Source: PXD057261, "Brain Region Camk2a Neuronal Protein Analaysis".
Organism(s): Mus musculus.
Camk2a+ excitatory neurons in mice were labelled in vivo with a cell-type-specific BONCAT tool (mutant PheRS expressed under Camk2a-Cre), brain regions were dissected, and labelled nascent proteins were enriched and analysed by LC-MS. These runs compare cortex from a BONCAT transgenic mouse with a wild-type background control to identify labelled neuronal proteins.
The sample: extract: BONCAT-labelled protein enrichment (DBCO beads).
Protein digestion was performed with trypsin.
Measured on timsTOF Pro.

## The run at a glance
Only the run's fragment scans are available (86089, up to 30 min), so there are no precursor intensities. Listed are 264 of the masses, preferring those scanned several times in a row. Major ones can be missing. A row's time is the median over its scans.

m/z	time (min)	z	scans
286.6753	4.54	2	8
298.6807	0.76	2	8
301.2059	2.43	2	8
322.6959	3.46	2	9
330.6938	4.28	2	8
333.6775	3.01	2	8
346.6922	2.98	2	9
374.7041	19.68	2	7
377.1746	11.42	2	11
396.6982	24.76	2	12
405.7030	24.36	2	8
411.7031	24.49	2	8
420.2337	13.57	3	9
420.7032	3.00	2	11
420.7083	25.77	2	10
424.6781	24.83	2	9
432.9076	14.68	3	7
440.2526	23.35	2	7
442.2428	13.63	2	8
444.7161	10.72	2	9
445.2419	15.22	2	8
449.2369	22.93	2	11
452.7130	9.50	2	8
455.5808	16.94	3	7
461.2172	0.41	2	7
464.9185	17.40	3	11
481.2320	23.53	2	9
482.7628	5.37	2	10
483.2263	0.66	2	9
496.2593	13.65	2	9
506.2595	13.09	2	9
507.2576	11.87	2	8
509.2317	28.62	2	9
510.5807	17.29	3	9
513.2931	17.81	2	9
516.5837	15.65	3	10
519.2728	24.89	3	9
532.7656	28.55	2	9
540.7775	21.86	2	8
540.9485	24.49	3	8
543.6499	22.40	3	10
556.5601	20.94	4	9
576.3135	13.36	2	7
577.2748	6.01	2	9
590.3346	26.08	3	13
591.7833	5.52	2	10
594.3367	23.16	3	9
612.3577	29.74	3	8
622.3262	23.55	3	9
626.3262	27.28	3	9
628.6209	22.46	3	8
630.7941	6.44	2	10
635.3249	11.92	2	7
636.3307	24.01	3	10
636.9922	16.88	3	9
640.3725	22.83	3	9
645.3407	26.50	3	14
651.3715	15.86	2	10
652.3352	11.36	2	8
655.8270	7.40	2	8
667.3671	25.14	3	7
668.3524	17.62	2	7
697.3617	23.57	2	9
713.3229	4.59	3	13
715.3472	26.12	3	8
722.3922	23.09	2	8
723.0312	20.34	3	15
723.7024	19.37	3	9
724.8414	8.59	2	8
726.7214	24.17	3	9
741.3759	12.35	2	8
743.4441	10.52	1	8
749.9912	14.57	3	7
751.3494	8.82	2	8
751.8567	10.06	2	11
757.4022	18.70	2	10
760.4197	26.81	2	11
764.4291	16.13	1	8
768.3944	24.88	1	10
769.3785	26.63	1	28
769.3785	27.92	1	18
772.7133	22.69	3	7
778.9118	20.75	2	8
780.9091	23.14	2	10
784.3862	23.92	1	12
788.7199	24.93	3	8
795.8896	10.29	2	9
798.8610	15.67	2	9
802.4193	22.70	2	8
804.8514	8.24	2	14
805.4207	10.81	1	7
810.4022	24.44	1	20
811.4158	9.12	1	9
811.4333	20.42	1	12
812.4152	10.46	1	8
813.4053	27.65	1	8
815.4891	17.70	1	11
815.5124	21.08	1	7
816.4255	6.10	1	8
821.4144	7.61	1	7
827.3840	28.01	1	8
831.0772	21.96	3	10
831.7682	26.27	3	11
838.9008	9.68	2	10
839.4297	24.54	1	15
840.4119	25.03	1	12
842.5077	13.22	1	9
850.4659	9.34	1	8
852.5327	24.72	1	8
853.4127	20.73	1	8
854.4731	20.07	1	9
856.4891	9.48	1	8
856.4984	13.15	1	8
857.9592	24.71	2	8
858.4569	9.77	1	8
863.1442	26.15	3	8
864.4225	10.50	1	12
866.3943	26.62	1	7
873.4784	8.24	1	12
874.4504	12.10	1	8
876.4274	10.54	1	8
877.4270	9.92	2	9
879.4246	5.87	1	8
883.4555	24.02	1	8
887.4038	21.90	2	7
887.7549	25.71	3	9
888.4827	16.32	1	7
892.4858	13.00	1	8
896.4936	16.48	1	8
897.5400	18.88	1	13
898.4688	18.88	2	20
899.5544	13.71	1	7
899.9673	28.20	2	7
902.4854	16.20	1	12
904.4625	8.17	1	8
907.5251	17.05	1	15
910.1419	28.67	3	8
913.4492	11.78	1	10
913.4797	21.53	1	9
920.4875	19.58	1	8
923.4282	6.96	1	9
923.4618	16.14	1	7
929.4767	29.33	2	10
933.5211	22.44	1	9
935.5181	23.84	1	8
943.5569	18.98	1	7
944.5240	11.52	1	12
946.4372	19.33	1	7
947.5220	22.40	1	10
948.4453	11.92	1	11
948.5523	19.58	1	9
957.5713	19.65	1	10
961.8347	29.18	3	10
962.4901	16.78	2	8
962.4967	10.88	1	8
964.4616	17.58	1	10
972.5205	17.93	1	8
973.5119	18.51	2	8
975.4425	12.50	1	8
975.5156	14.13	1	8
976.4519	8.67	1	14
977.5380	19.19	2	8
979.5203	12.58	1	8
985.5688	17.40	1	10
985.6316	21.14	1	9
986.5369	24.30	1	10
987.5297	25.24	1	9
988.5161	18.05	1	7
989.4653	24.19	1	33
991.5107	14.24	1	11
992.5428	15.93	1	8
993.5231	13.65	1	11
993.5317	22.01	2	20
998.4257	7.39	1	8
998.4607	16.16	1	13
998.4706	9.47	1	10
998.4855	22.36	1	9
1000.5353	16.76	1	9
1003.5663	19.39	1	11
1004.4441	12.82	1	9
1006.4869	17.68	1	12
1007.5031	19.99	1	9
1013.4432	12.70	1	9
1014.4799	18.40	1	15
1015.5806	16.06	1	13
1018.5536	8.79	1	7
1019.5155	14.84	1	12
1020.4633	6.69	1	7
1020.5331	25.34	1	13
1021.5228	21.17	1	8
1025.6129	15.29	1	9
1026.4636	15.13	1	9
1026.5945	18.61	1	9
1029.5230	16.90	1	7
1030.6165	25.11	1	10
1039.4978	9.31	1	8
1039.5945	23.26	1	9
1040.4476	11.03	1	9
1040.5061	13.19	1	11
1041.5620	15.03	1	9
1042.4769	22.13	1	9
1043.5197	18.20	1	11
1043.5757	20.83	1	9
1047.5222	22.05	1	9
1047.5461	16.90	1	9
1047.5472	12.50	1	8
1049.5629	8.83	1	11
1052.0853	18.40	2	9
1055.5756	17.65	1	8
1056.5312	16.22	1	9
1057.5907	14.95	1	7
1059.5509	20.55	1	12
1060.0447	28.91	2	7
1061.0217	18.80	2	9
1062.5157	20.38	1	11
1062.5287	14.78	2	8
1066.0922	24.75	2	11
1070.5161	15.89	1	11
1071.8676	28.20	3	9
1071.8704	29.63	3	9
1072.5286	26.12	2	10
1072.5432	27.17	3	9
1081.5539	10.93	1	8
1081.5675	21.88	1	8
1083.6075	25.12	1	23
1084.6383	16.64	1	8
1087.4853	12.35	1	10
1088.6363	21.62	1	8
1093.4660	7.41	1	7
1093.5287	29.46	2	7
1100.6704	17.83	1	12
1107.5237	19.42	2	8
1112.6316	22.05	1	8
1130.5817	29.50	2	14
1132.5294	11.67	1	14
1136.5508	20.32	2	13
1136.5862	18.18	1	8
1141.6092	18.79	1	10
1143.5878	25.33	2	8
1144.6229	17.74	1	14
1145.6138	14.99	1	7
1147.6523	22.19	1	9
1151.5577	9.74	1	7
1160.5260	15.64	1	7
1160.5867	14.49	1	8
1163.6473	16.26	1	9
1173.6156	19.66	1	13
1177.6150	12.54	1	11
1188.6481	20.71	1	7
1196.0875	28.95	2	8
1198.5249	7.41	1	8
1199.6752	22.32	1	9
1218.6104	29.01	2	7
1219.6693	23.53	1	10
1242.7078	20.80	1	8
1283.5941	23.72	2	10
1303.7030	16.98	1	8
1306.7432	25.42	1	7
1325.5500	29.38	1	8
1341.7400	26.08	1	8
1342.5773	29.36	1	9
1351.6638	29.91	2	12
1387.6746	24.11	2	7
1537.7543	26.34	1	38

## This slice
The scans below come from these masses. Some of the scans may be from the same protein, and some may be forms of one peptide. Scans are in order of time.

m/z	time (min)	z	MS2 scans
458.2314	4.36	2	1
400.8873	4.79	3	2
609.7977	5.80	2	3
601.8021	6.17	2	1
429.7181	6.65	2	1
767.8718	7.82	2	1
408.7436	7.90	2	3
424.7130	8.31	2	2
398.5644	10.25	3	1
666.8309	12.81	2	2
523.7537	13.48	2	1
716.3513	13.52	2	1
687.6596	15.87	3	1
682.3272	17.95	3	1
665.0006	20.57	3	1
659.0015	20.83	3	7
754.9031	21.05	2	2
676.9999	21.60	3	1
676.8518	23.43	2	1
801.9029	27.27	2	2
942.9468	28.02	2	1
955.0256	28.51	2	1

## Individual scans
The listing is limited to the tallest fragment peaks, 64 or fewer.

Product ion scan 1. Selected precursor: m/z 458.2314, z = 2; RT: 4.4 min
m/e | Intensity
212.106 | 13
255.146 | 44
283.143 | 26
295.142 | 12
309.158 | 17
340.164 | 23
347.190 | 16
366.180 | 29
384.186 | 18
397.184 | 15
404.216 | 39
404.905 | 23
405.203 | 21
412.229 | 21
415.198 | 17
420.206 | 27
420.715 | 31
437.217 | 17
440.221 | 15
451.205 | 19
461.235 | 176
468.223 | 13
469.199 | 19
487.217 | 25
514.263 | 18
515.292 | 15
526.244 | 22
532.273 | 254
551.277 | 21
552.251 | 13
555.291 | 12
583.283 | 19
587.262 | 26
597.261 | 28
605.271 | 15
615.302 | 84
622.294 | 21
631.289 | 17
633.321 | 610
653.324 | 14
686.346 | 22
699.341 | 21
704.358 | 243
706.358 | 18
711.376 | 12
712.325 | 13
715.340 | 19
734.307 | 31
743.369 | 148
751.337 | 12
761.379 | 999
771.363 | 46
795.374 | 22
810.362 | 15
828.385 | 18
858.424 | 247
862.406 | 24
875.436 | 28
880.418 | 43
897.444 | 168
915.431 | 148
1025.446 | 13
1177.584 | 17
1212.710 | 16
Peak assignments:
  212.106 b3
  255.146 a4
  283.143 b4
  347.190 y3
  366.180 b5-18
  384.186 b5
  404.216 y4
  420.715 y10-18(2+)
  437.217 b6-18
  461.235 y5
  514.263 y6-18
  532.273 y6
  615.302 y7-18
  622.294 b9-18
  633.321 y7
  686.346 y8-18
  704.358 y8
  743.369 y9-18
  751.337 b10-18
  761.379 y9
  858.424 y10
Potential peptides:
  GPGATAGGAEK (prob. 0.99)

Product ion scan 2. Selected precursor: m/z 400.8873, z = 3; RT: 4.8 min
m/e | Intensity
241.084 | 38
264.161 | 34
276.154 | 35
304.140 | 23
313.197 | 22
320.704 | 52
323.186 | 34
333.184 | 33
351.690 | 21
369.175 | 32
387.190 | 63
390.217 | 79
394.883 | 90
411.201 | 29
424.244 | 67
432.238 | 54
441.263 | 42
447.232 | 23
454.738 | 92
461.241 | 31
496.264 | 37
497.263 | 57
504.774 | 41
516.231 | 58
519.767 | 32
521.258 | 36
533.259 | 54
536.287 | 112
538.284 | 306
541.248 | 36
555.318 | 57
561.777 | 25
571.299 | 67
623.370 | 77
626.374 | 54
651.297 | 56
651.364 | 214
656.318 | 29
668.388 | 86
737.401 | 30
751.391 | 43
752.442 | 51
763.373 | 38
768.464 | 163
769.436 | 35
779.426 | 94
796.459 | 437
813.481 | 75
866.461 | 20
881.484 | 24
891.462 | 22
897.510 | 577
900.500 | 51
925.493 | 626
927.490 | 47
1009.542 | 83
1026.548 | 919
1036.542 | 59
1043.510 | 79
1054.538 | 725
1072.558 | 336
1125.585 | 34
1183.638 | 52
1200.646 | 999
Peak assignments:
  276.154 y2
  387.190 y3-18
  390.217 b6-17(2+)
  394.883 precursor-18(3+)
  424.244 b3-17
  441.263 b3
  454.738 b7-17(2+)
  516.231 y4-17
  533.259 y4
  538.284 b4-17
  555.318 b4
  651.364 b5-17
  668.388 b5
  779.426 b6-17
  796.459 b6
  925.493 b7
  1026.548 y8-18
  1036.542 b8-18
  1054.538 b8
  1200.646 precursor
Potential peptides:
  RRQNLQEEK (prob. 0.95)

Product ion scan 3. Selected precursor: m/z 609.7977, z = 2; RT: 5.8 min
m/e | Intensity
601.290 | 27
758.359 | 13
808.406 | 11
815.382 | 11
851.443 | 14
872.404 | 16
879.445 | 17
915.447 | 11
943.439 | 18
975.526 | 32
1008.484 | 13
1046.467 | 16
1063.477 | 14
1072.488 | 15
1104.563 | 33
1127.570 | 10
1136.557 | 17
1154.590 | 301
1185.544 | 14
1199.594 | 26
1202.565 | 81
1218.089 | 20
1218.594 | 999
Peak assignments:
  601.290 precursor-17(2+)
  758.359 b8
  808.406 b10-64
  815.382 b9
  872.404 b10
  879.445 b11-64
  915.447 y11
  943.439 b11
  1008.484 b12-64
  1072.488 b12
  1218.594 precursor
Potential peptides:
  RM(ox)GPGATAGGAEK (prob. 0.90)

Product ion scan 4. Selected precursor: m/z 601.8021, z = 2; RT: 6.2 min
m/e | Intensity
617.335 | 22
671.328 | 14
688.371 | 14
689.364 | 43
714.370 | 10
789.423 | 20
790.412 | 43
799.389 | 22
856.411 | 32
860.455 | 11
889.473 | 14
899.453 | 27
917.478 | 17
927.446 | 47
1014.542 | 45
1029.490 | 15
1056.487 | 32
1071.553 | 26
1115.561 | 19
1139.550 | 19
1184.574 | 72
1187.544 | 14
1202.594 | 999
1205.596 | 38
Against scan 3, this peptide measures about 15.99 Da lighter. Moved by the same mass: scan 3's b9 to 799.389, b10 to 856.411, b11 to 927.446, b12 to 1056.487.
Peak assignments:
  671.328 b7
  799.389 b9
  856.411 b10
  899.453 a11
  927.446 b11
  1056.487 b12
  1202.594 precursor
Potential peptides:
  RMGPGATAGGAEK (prob. 0.90)

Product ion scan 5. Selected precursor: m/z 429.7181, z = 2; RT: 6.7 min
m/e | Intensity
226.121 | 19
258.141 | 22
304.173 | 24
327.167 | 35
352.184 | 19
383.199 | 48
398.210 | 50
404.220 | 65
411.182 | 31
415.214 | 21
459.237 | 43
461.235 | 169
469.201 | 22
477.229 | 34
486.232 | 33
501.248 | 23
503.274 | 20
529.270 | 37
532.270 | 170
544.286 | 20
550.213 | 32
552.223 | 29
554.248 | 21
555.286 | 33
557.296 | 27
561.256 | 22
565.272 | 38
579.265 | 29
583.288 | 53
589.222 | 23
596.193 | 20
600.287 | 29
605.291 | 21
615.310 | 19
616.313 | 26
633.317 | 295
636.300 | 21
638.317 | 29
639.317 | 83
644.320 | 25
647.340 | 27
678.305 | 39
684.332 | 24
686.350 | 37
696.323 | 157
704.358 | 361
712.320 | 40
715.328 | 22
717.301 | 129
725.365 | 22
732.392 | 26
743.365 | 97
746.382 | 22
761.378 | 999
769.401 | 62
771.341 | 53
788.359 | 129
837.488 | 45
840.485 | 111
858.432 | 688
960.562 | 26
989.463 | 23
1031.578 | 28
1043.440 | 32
Compared with scan 1, the neutral mass is about 57.03 Da lighter. Shared peaks include scan 1's y4, y5, y6, y7, y8 and y9. Moved by the same mass: that scan's b4 to 226.121 (b3 here), b5 to 327.167 (b4 here).
Peak assignments:
  226.121 b3
  258.141 y2-18
  327.167 b4
  398.210 b5
  404.220 y4
  461.235 y5
  532.270 y6
  555.286 a8
  565.272 b8-18
  583.288 b8
  615.310 y7-18
  633.317 y7
  684.332 a9
  686.350 y8-18
  704.358 y8
  712.320 b9
  743.365 y9-18
  761.378 y9
  858.432 precursor
Potential peptides:
  PGATAGGAEK (prob. 0.99)

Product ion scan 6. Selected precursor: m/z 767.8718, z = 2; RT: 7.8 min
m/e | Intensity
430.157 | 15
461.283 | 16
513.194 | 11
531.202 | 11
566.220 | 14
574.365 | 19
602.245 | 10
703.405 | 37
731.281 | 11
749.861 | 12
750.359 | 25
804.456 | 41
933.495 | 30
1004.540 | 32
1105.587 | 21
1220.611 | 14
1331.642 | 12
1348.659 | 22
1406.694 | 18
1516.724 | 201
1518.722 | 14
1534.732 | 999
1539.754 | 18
Peak assignments:
  430.157 b4
  461.283 y4
  513.194 b5-18
  531.202 b5
  574.365 y5
  602.245 b6
  703.405 y6
  731.281 b7
  804.456 y7
  933.495 y8
  1004.540 y9
  1105.587 y10
  1220.611 y11
  1331.642 y12-17
  1348.659 y12
  1534.732 precursor
Potential peptides:
  EGQDTAETEIASRK (prob. 0.99)

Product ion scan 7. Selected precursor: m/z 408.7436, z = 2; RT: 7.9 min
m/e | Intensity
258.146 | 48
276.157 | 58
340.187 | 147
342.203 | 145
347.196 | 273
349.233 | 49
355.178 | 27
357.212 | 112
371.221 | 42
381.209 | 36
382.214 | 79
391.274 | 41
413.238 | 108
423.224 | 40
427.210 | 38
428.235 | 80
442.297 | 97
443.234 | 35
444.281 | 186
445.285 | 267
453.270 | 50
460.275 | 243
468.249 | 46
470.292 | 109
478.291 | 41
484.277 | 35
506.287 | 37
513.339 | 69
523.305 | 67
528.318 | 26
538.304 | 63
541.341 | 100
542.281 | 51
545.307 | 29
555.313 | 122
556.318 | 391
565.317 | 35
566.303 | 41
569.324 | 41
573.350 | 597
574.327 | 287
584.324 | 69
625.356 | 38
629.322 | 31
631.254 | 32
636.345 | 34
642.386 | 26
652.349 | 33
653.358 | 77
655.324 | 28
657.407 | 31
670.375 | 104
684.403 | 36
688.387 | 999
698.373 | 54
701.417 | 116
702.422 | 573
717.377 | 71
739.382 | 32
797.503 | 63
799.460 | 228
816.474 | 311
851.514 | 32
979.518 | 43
Peak assignments:
  258.146 y2-18
  276.157 y2
  340.187 b3-17
  342.203 int DLL
  347.196 y3
  357.212 b3
  413.238 int DLLA
  453.270 b4-17
  460.275 y4
  470.292 b4
  513.339 a5
  541.341 b5
  573.350 y5
  653.358 b6-17
  670.375 b6
  688.387 y6
Potential peptides:
  KDLLAEK (prob. 0.99)

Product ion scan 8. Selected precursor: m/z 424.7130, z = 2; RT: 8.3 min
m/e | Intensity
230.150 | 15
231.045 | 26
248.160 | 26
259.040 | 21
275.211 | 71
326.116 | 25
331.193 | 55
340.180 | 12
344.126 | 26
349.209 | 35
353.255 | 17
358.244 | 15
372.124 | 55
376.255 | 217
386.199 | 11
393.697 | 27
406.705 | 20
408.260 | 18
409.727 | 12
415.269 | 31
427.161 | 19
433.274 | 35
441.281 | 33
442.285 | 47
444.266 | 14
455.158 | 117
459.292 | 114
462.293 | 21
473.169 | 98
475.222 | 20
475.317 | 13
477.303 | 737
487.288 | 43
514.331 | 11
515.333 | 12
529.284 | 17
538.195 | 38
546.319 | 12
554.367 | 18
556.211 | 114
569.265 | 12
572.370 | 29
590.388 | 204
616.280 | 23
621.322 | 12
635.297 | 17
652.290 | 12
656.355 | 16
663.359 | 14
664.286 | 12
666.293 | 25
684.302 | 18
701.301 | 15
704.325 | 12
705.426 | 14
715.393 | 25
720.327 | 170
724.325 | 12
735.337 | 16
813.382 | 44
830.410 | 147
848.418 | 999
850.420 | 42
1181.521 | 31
Peak assignments:
  230.150 y4-18(2+)
  231.045 a2
  259.040 b2
  275.211 y2
  344.126 a3
  358.244 y3-18
  372.124 b3
  376.255 y3
  455.158 b4-18
  459.292 y4-18
  473.169 b4
  477.303 y4
  556.211 b5-18
  572.370 y5-18
  590.388 y5
  684.302 b6-18
  705.426 y6
  848.418 precursor
Potential peptides:
  C(pyrocam)DLTTKK (prob. 0.90)

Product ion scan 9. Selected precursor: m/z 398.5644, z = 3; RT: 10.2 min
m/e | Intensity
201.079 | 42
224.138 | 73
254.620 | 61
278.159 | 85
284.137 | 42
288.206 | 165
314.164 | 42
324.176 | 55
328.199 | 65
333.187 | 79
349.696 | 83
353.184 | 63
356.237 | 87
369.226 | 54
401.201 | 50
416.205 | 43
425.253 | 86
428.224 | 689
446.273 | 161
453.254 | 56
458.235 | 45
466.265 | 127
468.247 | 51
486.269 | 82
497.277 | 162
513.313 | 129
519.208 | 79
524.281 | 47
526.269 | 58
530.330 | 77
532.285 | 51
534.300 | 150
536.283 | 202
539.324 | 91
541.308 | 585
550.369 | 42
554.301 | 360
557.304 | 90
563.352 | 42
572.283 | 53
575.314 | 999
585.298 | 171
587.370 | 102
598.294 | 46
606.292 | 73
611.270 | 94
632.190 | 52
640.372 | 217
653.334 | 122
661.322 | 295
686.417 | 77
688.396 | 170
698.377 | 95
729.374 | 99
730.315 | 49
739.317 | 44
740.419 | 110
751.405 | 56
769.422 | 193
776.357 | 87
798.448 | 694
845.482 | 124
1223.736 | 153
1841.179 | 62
Peak assignments:
  288.206 y2
  428.224 b4
  513.313 a5
  524.281 b5-17
  541.308 b5
  554.301 y4
  640.372 b6
  751.405 b7-18
  769.422 b7
Potential peptides:
  VRGDLVEHLR (prob. 0.85)
  another sequence or form (prob. 0.15)

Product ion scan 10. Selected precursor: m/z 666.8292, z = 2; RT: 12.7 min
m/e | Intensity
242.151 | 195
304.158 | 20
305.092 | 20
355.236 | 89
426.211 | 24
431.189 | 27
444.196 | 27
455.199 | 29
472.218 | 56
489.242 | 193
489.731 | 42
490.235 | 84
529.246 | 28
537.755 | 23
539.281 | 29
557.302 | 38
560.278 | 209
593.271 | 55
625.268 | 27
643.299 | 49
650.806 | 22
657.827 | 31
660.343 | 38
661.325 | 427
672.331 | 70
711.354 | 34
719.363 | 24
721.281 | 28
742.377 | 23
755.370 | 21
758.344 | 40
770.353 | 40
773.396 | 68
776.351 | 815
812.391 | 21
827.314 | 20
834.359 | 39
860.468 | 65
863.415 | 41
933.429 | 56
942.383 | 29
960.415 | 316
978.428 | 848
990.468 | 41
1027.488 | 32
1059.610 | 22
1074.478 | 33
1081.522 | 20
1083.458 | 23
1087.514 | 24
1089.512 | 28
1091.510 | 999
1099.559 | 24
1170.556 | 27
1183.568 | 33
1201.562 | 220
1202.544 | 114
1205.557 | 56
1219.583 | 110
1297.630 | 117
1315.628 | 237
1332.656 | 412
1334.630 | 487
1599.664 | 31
Peak assignments:
  242.151 b2
  304.158 y2
  355.236 b3
  431.189 int IW(ox)D
  472.218 y4-17
  489.242 y4
  537.755 y9-17(2+)
  557.302 b4
  560.278 y5
  657.827 precursor-18(2+)
  661.325 y6
  672.331 b5
  755.370 b6-18
  758.344 y7-18
  773.396 b6
  776.351 y7
  960.415 y8-18
  978.428 y8
  1074.478 y9-17
  1091.510 y9
  1201.562 y10-18
  1202.544 y10-17
  1219.583 y10
  1332.656 precursor
Potential peptides:
  LQIW(ox)DTAGQER (prob. 0.40)
  LQLW(ox)DTAGQER (prob. 0.40)
  IQLW(ox)DTAGQER (prob. 0.05)
  IQIW(ox)DTAGQER (prob. 0.05)
Mass alone cannot separate the I and L versions.

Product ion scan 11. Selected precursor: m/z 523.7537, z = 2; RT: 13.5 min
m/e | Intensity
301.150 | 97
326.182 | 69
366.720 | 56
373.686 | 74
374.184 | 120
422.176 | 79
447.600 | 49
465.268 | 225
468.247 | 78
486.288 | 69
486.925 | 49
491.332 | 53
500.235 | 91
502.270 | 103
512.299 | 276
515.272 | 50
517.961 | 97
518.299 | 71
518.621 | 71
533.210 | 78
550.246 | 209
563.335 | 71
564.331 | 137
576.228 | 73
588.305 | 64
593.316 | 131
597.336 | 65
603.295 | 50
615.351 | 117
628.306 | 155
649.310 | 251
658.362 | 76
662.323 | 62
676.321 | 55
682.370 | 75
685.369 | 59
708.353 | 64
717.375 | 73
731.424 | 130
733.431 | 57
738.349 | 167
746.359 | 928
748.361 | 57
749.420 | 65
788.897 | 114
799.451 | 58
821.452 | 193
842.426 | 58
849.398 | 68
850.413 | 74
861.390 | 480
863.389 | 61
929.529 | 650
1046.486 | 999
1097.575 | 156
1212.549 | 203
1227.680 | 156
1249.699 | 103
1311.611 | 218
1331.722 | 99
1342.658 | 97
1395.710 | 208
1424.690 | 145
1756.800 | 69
Peak assignments:
  301.150 b3
  373.686 y6(2+)
  422.176 y3
  533.210 y4-17
  550.246 y4
  649.310 y5
  746.359 y6
Potential peptides:
  AQTPVQSC(cam)R (prob. 0.60)
  another sequence or form (prob. 0.40)

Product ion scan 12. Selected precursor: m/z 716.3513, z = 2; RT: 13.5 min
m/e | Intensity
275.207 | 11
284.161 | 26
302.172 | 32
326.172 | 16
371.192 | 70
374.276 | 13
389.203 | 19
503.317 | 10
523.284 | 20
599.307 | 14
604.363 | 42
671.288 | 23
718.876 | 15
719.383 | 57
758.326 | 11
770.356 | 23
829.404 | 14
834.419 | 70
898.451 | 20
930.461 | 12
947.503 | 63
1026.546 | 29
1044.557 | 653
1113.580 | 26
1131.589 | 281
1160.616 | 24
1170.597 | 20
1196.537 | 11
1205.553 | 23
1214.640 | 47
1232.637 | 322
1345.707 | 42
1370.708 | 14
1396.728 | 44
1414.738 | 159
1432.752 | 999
Peak assignments:
  1205.553 y11
Potential peptides:
  IIHSGGFNLDAC(cam)K (prob. 0.60)
  another sequence or form (prob. 0.40)
Likely also present: SLTSPLDDTEVKK, 2+, precursor 716.88. Ions: y2 275.207, b3 302.172, y3 374.276, b4 389.203, y4 503.317, y5 604.363, y7 834.419, y8 947.503, y9 1044.557, y10 1131.589, y11 1232.637

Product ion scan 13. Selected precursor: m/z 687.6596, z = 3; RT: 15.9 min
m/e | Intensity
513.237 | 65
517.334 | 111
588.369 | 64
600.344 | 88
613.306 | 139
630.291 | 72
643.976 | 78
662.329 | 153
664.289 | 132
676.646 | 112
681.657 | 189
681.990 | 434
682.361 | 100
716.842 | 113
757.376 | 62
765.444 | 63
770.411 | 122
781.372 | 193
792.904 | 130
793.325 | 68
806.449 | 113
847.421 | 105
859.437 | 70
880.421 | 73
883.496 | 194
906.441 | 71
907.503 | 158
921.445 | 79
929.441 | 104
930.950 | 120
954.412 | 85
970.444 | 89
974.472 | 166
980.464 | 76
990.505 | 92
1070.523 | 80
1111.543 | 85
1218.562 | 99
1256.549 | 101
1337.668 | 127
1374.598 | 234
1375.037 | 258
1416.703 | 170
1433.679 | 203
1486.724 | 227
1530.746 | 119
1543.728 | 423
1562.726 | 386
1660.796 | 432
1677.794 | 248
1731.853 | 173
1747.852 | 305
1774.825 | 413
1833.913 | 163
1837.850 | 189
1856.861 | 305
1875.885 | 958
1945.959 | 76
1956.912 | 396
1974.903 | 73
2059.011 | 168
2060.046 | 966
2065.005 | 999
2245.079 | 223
Peak assignments:
  517.334 y4
  588.369 y5
  681.657 precursor-18(3+)
  681.990 precursor-17(3+)
  716.842 y12(2+)
  781.372 y13(2+)
  806.449 y7
  907.503 y8
  929.441 y16-18(2+)
  1070.523 y9
  1543.728 y13-18
  1660.796 y14
  1774.825 y15
  1875.885 y16
Potential peptides:
  NATNVEQSFM(diox)TM(ox)AAEIKK (prob. 0.90)

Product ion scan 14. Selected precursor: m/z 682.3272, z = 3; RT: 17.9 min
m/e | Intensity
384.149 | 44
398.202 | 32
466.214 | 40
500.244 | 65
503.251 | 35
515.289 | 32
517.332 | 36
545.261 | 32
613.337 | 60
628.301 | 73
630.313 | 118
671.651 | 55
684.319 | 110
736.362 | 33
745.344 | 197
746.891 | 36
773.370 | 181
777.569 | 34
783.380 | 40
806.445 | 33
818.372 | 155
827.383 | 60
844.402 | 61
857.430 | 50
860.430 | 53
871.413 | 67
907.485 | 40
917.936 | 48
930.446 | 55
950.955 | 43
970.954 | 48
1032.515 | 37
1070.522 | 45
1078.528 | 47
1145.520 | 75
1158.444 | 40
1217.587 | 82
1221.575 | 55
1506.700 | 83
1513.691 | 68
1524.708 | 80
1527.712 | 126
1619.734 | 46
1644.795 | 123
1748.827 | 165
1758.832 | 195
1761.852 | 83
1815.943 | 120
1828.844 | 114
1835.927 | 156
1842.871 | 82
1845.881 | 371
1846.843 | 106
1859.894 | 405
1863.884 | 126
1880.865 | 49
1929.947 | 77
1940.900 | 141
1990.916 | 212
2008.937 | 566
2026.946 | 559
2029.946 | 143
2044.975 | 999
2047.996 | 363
Relative to scan 13, the neutral mass is about 16.00 Da lighter. The peaks in common include that scan's y4, y7 and y8. Shifted by that mass, divided by the ion's charge: scan 13's y13(2+) to 773.370, y14 to 1644.795, y15 to 1758.832, y16 to 1859.894.
Peak assignments:
  384.149 b4-17
  500.244 b5
  517.332 y4
  773.370 y13(2+)
  806.445 y7
  871.413 y15-17(2+)
  907.485 y8
  930.446 y16(2+)
  1527.712 y13-18
  1644.795 y14
  1758.832 y15
  1842.871 y16-17
  1859.894 y16
  1880.865 b17-18
  2044.975 precursor
Potential peptides:
  NATNVEQSFM(ox)TM(ox)AAEIKK (prob. 0.90)

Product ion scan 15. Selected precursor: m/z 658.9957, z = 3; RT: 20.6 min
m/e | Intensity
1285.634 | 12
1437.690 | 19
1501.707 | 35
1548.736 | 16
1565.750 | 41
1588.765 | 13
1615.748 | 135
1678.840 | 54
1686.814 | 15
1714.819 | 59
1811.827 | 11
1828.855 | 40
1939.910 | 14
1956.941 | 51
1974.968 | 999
Peak assignments: no ion series assigned
Potential peptides: unknown

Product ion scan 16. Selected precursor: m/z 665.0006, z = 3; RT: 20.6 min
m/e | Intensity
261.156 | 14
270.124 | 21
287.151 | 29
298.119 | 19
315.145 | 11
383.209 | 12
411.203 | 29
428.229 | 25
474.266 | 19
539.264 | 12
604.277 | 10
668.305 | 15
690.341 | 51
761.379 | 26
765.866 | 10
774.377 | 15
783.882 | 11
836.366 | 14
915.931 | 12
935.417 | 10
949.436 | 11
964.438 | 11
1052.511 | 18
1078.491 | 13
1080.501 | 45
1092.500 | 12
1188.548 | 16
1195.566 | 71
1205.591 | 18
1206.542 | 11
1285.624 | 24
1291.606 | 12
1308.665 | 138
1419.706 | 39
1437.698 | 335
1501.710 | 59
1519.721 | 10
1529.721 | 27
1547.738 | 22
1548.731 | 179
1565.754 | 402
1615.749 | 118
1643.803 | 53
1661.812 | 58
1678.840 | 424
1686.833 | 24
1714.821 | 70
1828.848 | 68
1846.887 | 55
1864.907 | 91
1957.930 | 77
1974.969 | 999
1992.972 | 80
Peak assignments:
  261.156 y2
  287.151 a2
  298.119 b2-17
  315.145 b2
  411.203 b3-17
  428.229 b3
  474.266 y4
  539.264 b4-17
  668.305 b5-17
  690.341 y6
  761.379 y7
  774.377 y13-18(2+)
  1052.511 b8-17
  1195.566 y10
  1285.624 b10-18
  1308.665 y11
  1437.698 y12
  1501.710 b12-18
  1519.721 b12
  1547.738 y13-18
  1548.731 y13-17
  1565.754 y13
  1615.749 b13-18
  1661.812 y14-17
  1678.840 y14
  1714.821 b14-18
  1828.848 b15-18
  1846.887 b15
  1864.907 y15
  1992.972 precursor
Potential peptides:
  QWLQEIDRYASENVNK (prob. 0.99)

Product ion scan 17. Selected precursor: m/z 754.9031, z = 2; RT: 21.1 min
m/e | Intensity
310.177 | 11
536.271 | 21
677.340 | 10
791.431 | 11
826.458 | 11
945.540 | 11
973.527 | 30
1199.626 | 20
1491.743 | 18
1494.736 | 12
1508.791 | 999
Peak assignments:
  310.177 y2
  536.271 y4
  826.458 b7
  973.527 b8
  1199.626 b10
  1508.791 precursor
Potential peptides:
  RIPLSVC(cam)FPEYK (prob. 0.90)

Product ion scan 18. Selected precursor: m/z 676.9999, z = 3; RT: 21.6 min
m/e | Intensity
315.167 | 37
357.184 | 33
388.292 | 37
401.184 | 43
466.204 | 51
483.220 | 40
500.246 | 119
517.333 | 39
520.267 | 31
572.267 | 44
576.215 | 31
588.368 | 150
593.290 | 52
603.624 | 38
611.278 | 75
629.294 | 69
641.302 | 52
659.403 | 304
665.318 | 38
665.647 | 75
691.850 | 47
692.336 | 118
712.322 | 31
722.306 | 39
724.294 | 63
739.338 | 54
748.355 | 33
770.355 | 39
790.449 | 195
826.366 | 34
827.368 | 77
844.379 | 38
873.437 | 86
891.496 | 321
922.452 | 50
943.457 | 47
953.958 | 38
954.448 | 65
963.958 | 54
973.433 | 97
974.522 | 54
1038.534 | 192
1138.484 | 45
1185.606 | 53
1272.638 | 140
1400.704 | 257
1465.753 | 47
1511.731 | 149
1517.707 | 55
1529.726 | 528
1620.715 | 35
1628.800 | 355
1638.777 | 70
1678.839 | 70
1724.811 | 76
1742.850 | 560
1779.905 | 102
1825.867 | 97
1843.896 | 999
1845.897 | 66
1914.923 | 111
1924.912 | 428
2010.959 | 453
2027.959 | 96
Compared with scan 14, this peptide measures about 15.98 Da lighter. Shared peaks include scan 14's b5 and y4. Shifted by that mass: scan 14's y7 to 790.449, y8 to 891.496, y14 to 1628.800, y15 to 1742.850, y16 to 1843.896.
Peak assignments:
  315.167 int TNV
  388.292 y3
  401.184 b4
  483.220 b5-17
  500.246 b5
  517.333 y4
  588.368 y5
  611.278 b6-18
  629.294 b6
  659.403 y6
  691.850 y12-18(2+)
  692.336 y12-17(2+)
  739.338 b7-18
  790.449 y7
  826.366 b8-18
  844.379 b8
  891.496 y8
  922.452 y16(2+)
  973.433 b9-18
  1038.534 y9
  1138.484 b10
  1185.606 y10
  1272.638 y11
  1400.704 y12
  1511.731 y13-18
  1529.726 y13
  1628.800 y14
  1678.839 y15-64
  1724.811 y15-18
  1742.850 y15
  1779.905 y16-64
  1825.867 y16-18
  1843.896 y16
  1914.923 y17
Potential peptides:
  NATNVEQSFM(ox)TMAAEIKK (prob. 0.99)

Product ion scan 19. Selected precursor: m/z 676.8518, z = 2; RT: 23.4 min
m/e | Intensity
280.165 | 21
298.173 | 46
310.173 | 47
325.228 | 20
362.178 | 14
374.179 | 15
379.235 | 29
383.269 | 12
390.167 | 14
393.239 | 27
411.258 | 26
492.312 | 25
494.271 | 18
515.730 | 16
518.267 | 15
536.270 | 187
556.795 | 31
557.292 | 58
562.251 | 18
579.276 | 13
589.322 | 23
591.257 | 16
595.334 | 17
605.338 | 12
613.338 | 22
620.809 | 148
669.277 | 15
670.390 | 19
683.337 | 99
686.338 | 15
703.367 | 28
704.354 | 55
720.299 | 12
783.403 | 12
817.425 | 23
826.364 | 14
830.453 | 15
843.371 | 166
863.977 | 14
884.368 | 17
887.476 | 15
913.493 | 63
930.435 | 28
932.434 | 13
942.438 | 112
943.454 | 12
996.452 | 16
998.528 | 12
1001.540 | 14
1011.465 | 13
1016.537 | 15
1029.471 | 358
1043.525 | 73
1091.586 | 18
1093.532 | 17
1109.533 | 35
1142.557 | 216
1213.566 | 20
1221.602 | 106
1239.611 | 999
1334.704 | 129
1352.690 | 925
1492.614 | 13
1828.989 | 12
Against scan 17, this peptide measures about 156.10 Da lighter. Recurring here: that scan's y2 and y4. Moved by the same mass: that scan's b8 to 817.425 (b7 here), b10 to 1043.525 (b9 here).
Peak assignments:
  310.173 y2
  390.167 int PEY
  411.258 b4
  492.312 b5-18
  518.267 y4-18
  536.270 y4
  683.337 y5
  817.425 b7
  843.371 y6
  942.438 y7
  1011.465 y8-18
  1029.471 y8
  1043.525 b9
  1142.557 y9
  1221.602 y10-18
  1239.611 y10
  1352.690 precursor
Potential peptides:
  IPLSVC(cam)FPEYK (prob. 0.99)

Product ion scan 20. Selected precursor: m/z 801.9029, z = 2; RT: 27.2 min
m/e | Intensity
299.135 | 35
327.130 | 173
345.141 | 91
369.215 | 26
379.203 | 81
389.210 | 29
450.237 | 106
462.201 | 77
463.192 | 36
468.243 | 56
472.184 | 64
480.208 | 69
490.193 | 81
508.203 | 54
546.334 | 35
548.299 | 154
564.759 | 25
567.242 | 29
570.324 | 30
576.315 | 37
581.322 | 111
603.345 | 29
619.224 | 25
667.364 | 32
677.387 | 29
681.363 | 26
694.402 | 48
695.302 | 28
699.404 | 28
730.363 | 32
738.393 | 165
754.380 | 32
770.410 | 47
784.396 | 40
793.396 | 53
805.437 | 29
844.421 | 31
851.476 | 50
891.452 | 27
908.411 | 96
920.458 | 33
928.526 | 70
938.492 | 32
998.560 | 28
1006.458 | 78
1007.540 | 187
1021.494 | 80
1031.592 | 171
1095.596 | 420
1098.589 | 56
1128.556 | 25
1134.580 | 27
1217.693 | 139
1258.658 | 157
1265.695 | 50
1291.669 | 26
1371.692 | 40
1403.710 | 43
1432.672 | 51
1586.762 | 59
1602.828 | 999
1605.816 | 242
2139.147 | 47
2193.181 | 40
Peak assignments:
  327.130 b3-18
  345.141 b3
  480.208 a4
  490.193 b4-18
  508.203 b4
  548.299 y9(2+)
  667.364 y5
  738.393 y6
  793.396 precursor-17(2+)
  851.476 y7
  998.560 y8
  1031.592 y9-64
  1095.596 y9
  1258.658 y10
Potential peptides:
  ENTYPFLAM(ox)IM(ox)LK (prob. 0.99)

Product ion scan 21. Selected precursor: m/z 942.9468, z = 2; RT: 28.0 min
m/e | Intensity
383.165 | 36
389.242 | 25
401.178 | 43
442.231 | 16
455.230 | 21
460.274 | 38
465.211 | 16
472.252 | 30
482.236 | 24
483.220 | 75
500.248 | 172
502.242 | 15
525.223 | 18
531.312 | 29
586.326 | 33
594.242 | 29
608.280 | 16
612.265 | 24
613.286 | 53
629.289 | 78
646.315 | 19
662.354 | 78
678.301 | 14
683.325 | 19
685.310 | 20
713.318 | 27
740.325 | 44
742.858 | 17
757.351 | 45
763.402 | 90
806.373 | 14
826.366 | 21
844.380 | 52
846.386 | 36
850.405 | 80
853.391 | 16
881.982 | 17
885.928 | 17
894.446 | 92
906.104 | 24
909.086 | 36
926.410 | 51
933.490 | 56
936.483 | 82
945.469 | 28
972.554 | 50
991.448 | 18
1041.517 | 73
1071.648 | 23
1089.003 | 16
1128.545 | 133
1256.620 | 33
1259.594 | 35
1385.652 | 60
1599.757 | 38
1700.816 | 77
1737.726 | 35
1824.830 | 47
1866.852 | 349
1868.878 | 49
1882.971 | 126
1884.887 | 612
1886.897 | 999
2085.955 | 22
Compared with scan 18, this peptide measures about 144.10 Da lighter. Recurring here: that scan's b4, b5, b6 and b8. Moved by the same mass: scan 18's y9 to 894.446 (y8 here), y10 to 1041.517 (y9 here), y11 to 1128.545 (y10 here), y12 to 1256.620 (y11 here), y13 to 1385.652 (y12 here).
Peak assignments:
  383.165 b4-18
  389.242 y3
  401.178 b4
  460.274 y4
  472.252 a5
  482.236 b5-18
  483.220 b5-17
  500.248 b5
  531.312 y5
  612.265 b6-17
  629.289 b6
  662.354 y6
  740.325 b7-17
  742.858 y13(2+)
  757.351 b7
  763.402 y7
  826.366 b8-18
  844.380 b8
  850.405 y15(2+)
  885.928 y16(2+)
  894.446 y8
  991.448 b9
  1041.517 y9
  1128.545 y10
  1256.620 y11
  1385.652 y12
  1884.887 precursor
Potential peptides:
  NATNVEQSFMTMAAEIK (prob. 0.99)

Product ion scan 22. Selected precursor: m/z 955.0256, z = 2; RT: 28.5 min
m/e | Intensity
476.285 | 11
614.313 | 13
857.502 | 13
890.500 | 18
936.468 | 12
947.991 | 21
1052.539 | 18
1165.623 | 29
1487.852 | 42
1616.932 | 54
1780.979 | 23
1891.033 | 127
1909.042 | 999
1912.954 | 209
Peak assignments:
  476.285 y4
  614.313 b5-17
  857.502 b7
  890.500 y15(2+)
  1052.539 y9
  1165.623 y10
  1616.932 y14
  1909.042 precursor
Potential peptides:
  EYKPLIIYNAIDSLTR (prob. 0.90)

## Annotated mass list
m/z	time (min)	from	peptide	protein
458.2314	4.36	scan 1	GPGATAGGAEK	Rab1a
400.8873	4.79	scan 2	RRQNLQEEK	Faf2
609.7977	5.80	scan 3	RM(ox)GPGATAGGAEK	Rab1a
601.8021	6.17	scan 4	RMGPGATAGGAEK	Rab1a
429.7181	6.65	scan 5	PGATAGGAEK	Rab1a
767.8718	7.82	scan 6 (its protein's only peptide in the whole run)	EGQDTAETEIASRK	Ppp2r5c (rests on one peptide)
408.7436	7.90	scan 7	KDLLAEK	Gnaz (or a close relative)
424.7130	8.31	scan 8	C(pyrocam)DLTTKK	Rab1a
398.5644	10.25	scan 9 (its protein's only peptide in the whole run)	VRGDLVEHLR	Zfpm1 (rests on one peptide)
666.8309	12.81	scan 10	LQIW(ox)DTAGQER (I or L uncertain)	Rab1a (or a close relative)
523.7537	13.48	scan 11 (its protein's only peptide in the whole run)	AQTPVQSC(cam)R (uncertain)	Eng, if the peptide is right (rests on one peptide)
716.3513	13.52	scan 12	IIHSGGFNLDAC(cam)K (uncertain)	Gnaz, if the peptide is right
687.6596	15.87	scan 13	NATNVEQSFM(diox)TM(ox)AAEIKK	Rab1a
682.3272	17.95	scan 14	NATNVEQSFM(ox)TM(ox)AAEIKK	Rab1a
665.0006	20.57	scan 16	QWLQEIDRYASENVNK	Rab1a (or a close relative)
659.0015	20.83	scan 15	no label	-
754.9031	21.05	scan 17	RIPLSVC(cam)FPEYK	Gnaz
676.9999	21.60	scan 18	NATNVEQSFM(ox)TMAAEIKK	Rab1a
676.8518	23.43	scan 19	IPLSVC(cam)FPEYK	Gnaz
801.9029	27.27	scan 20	ENTYPFLAM(ox)IM(ox)LK	Faf2
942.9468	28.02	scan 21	NATNVEQSFMTMAAEIK	Rab1a
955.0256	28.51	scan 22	EYKPLIIYNAIDSLTR	Gnaz

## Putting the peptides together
- Scans 1, 3, 4, 5, 8, 10, 13, 14, 16, 18 and 21: 8 peptides of Ras-related protein Rab-1A (Rab1a, P62821). These scans cover residues 62-72, 104-119, 126-132 and 157-187 of its 205 residues. 2 of the peptides could also come from a close relative.
- Scans 2 and 20: 2 peptides of FAS-associated factor 2 (Faf2, Q3TDN2). These scans cover residues 227-239 and 335-343 of its 445 residues.
- Scans 7, 17, 19 and 22: 4 peptides of Guanine nucleotide-binding protein G(z) subunit alpha (Gnaz, O70443). These scans cover residues 68-83, 272-278 and 281-292 of its 355 residues. 1 of the peptides could also come from a close relative. Scan 12 may belong here too.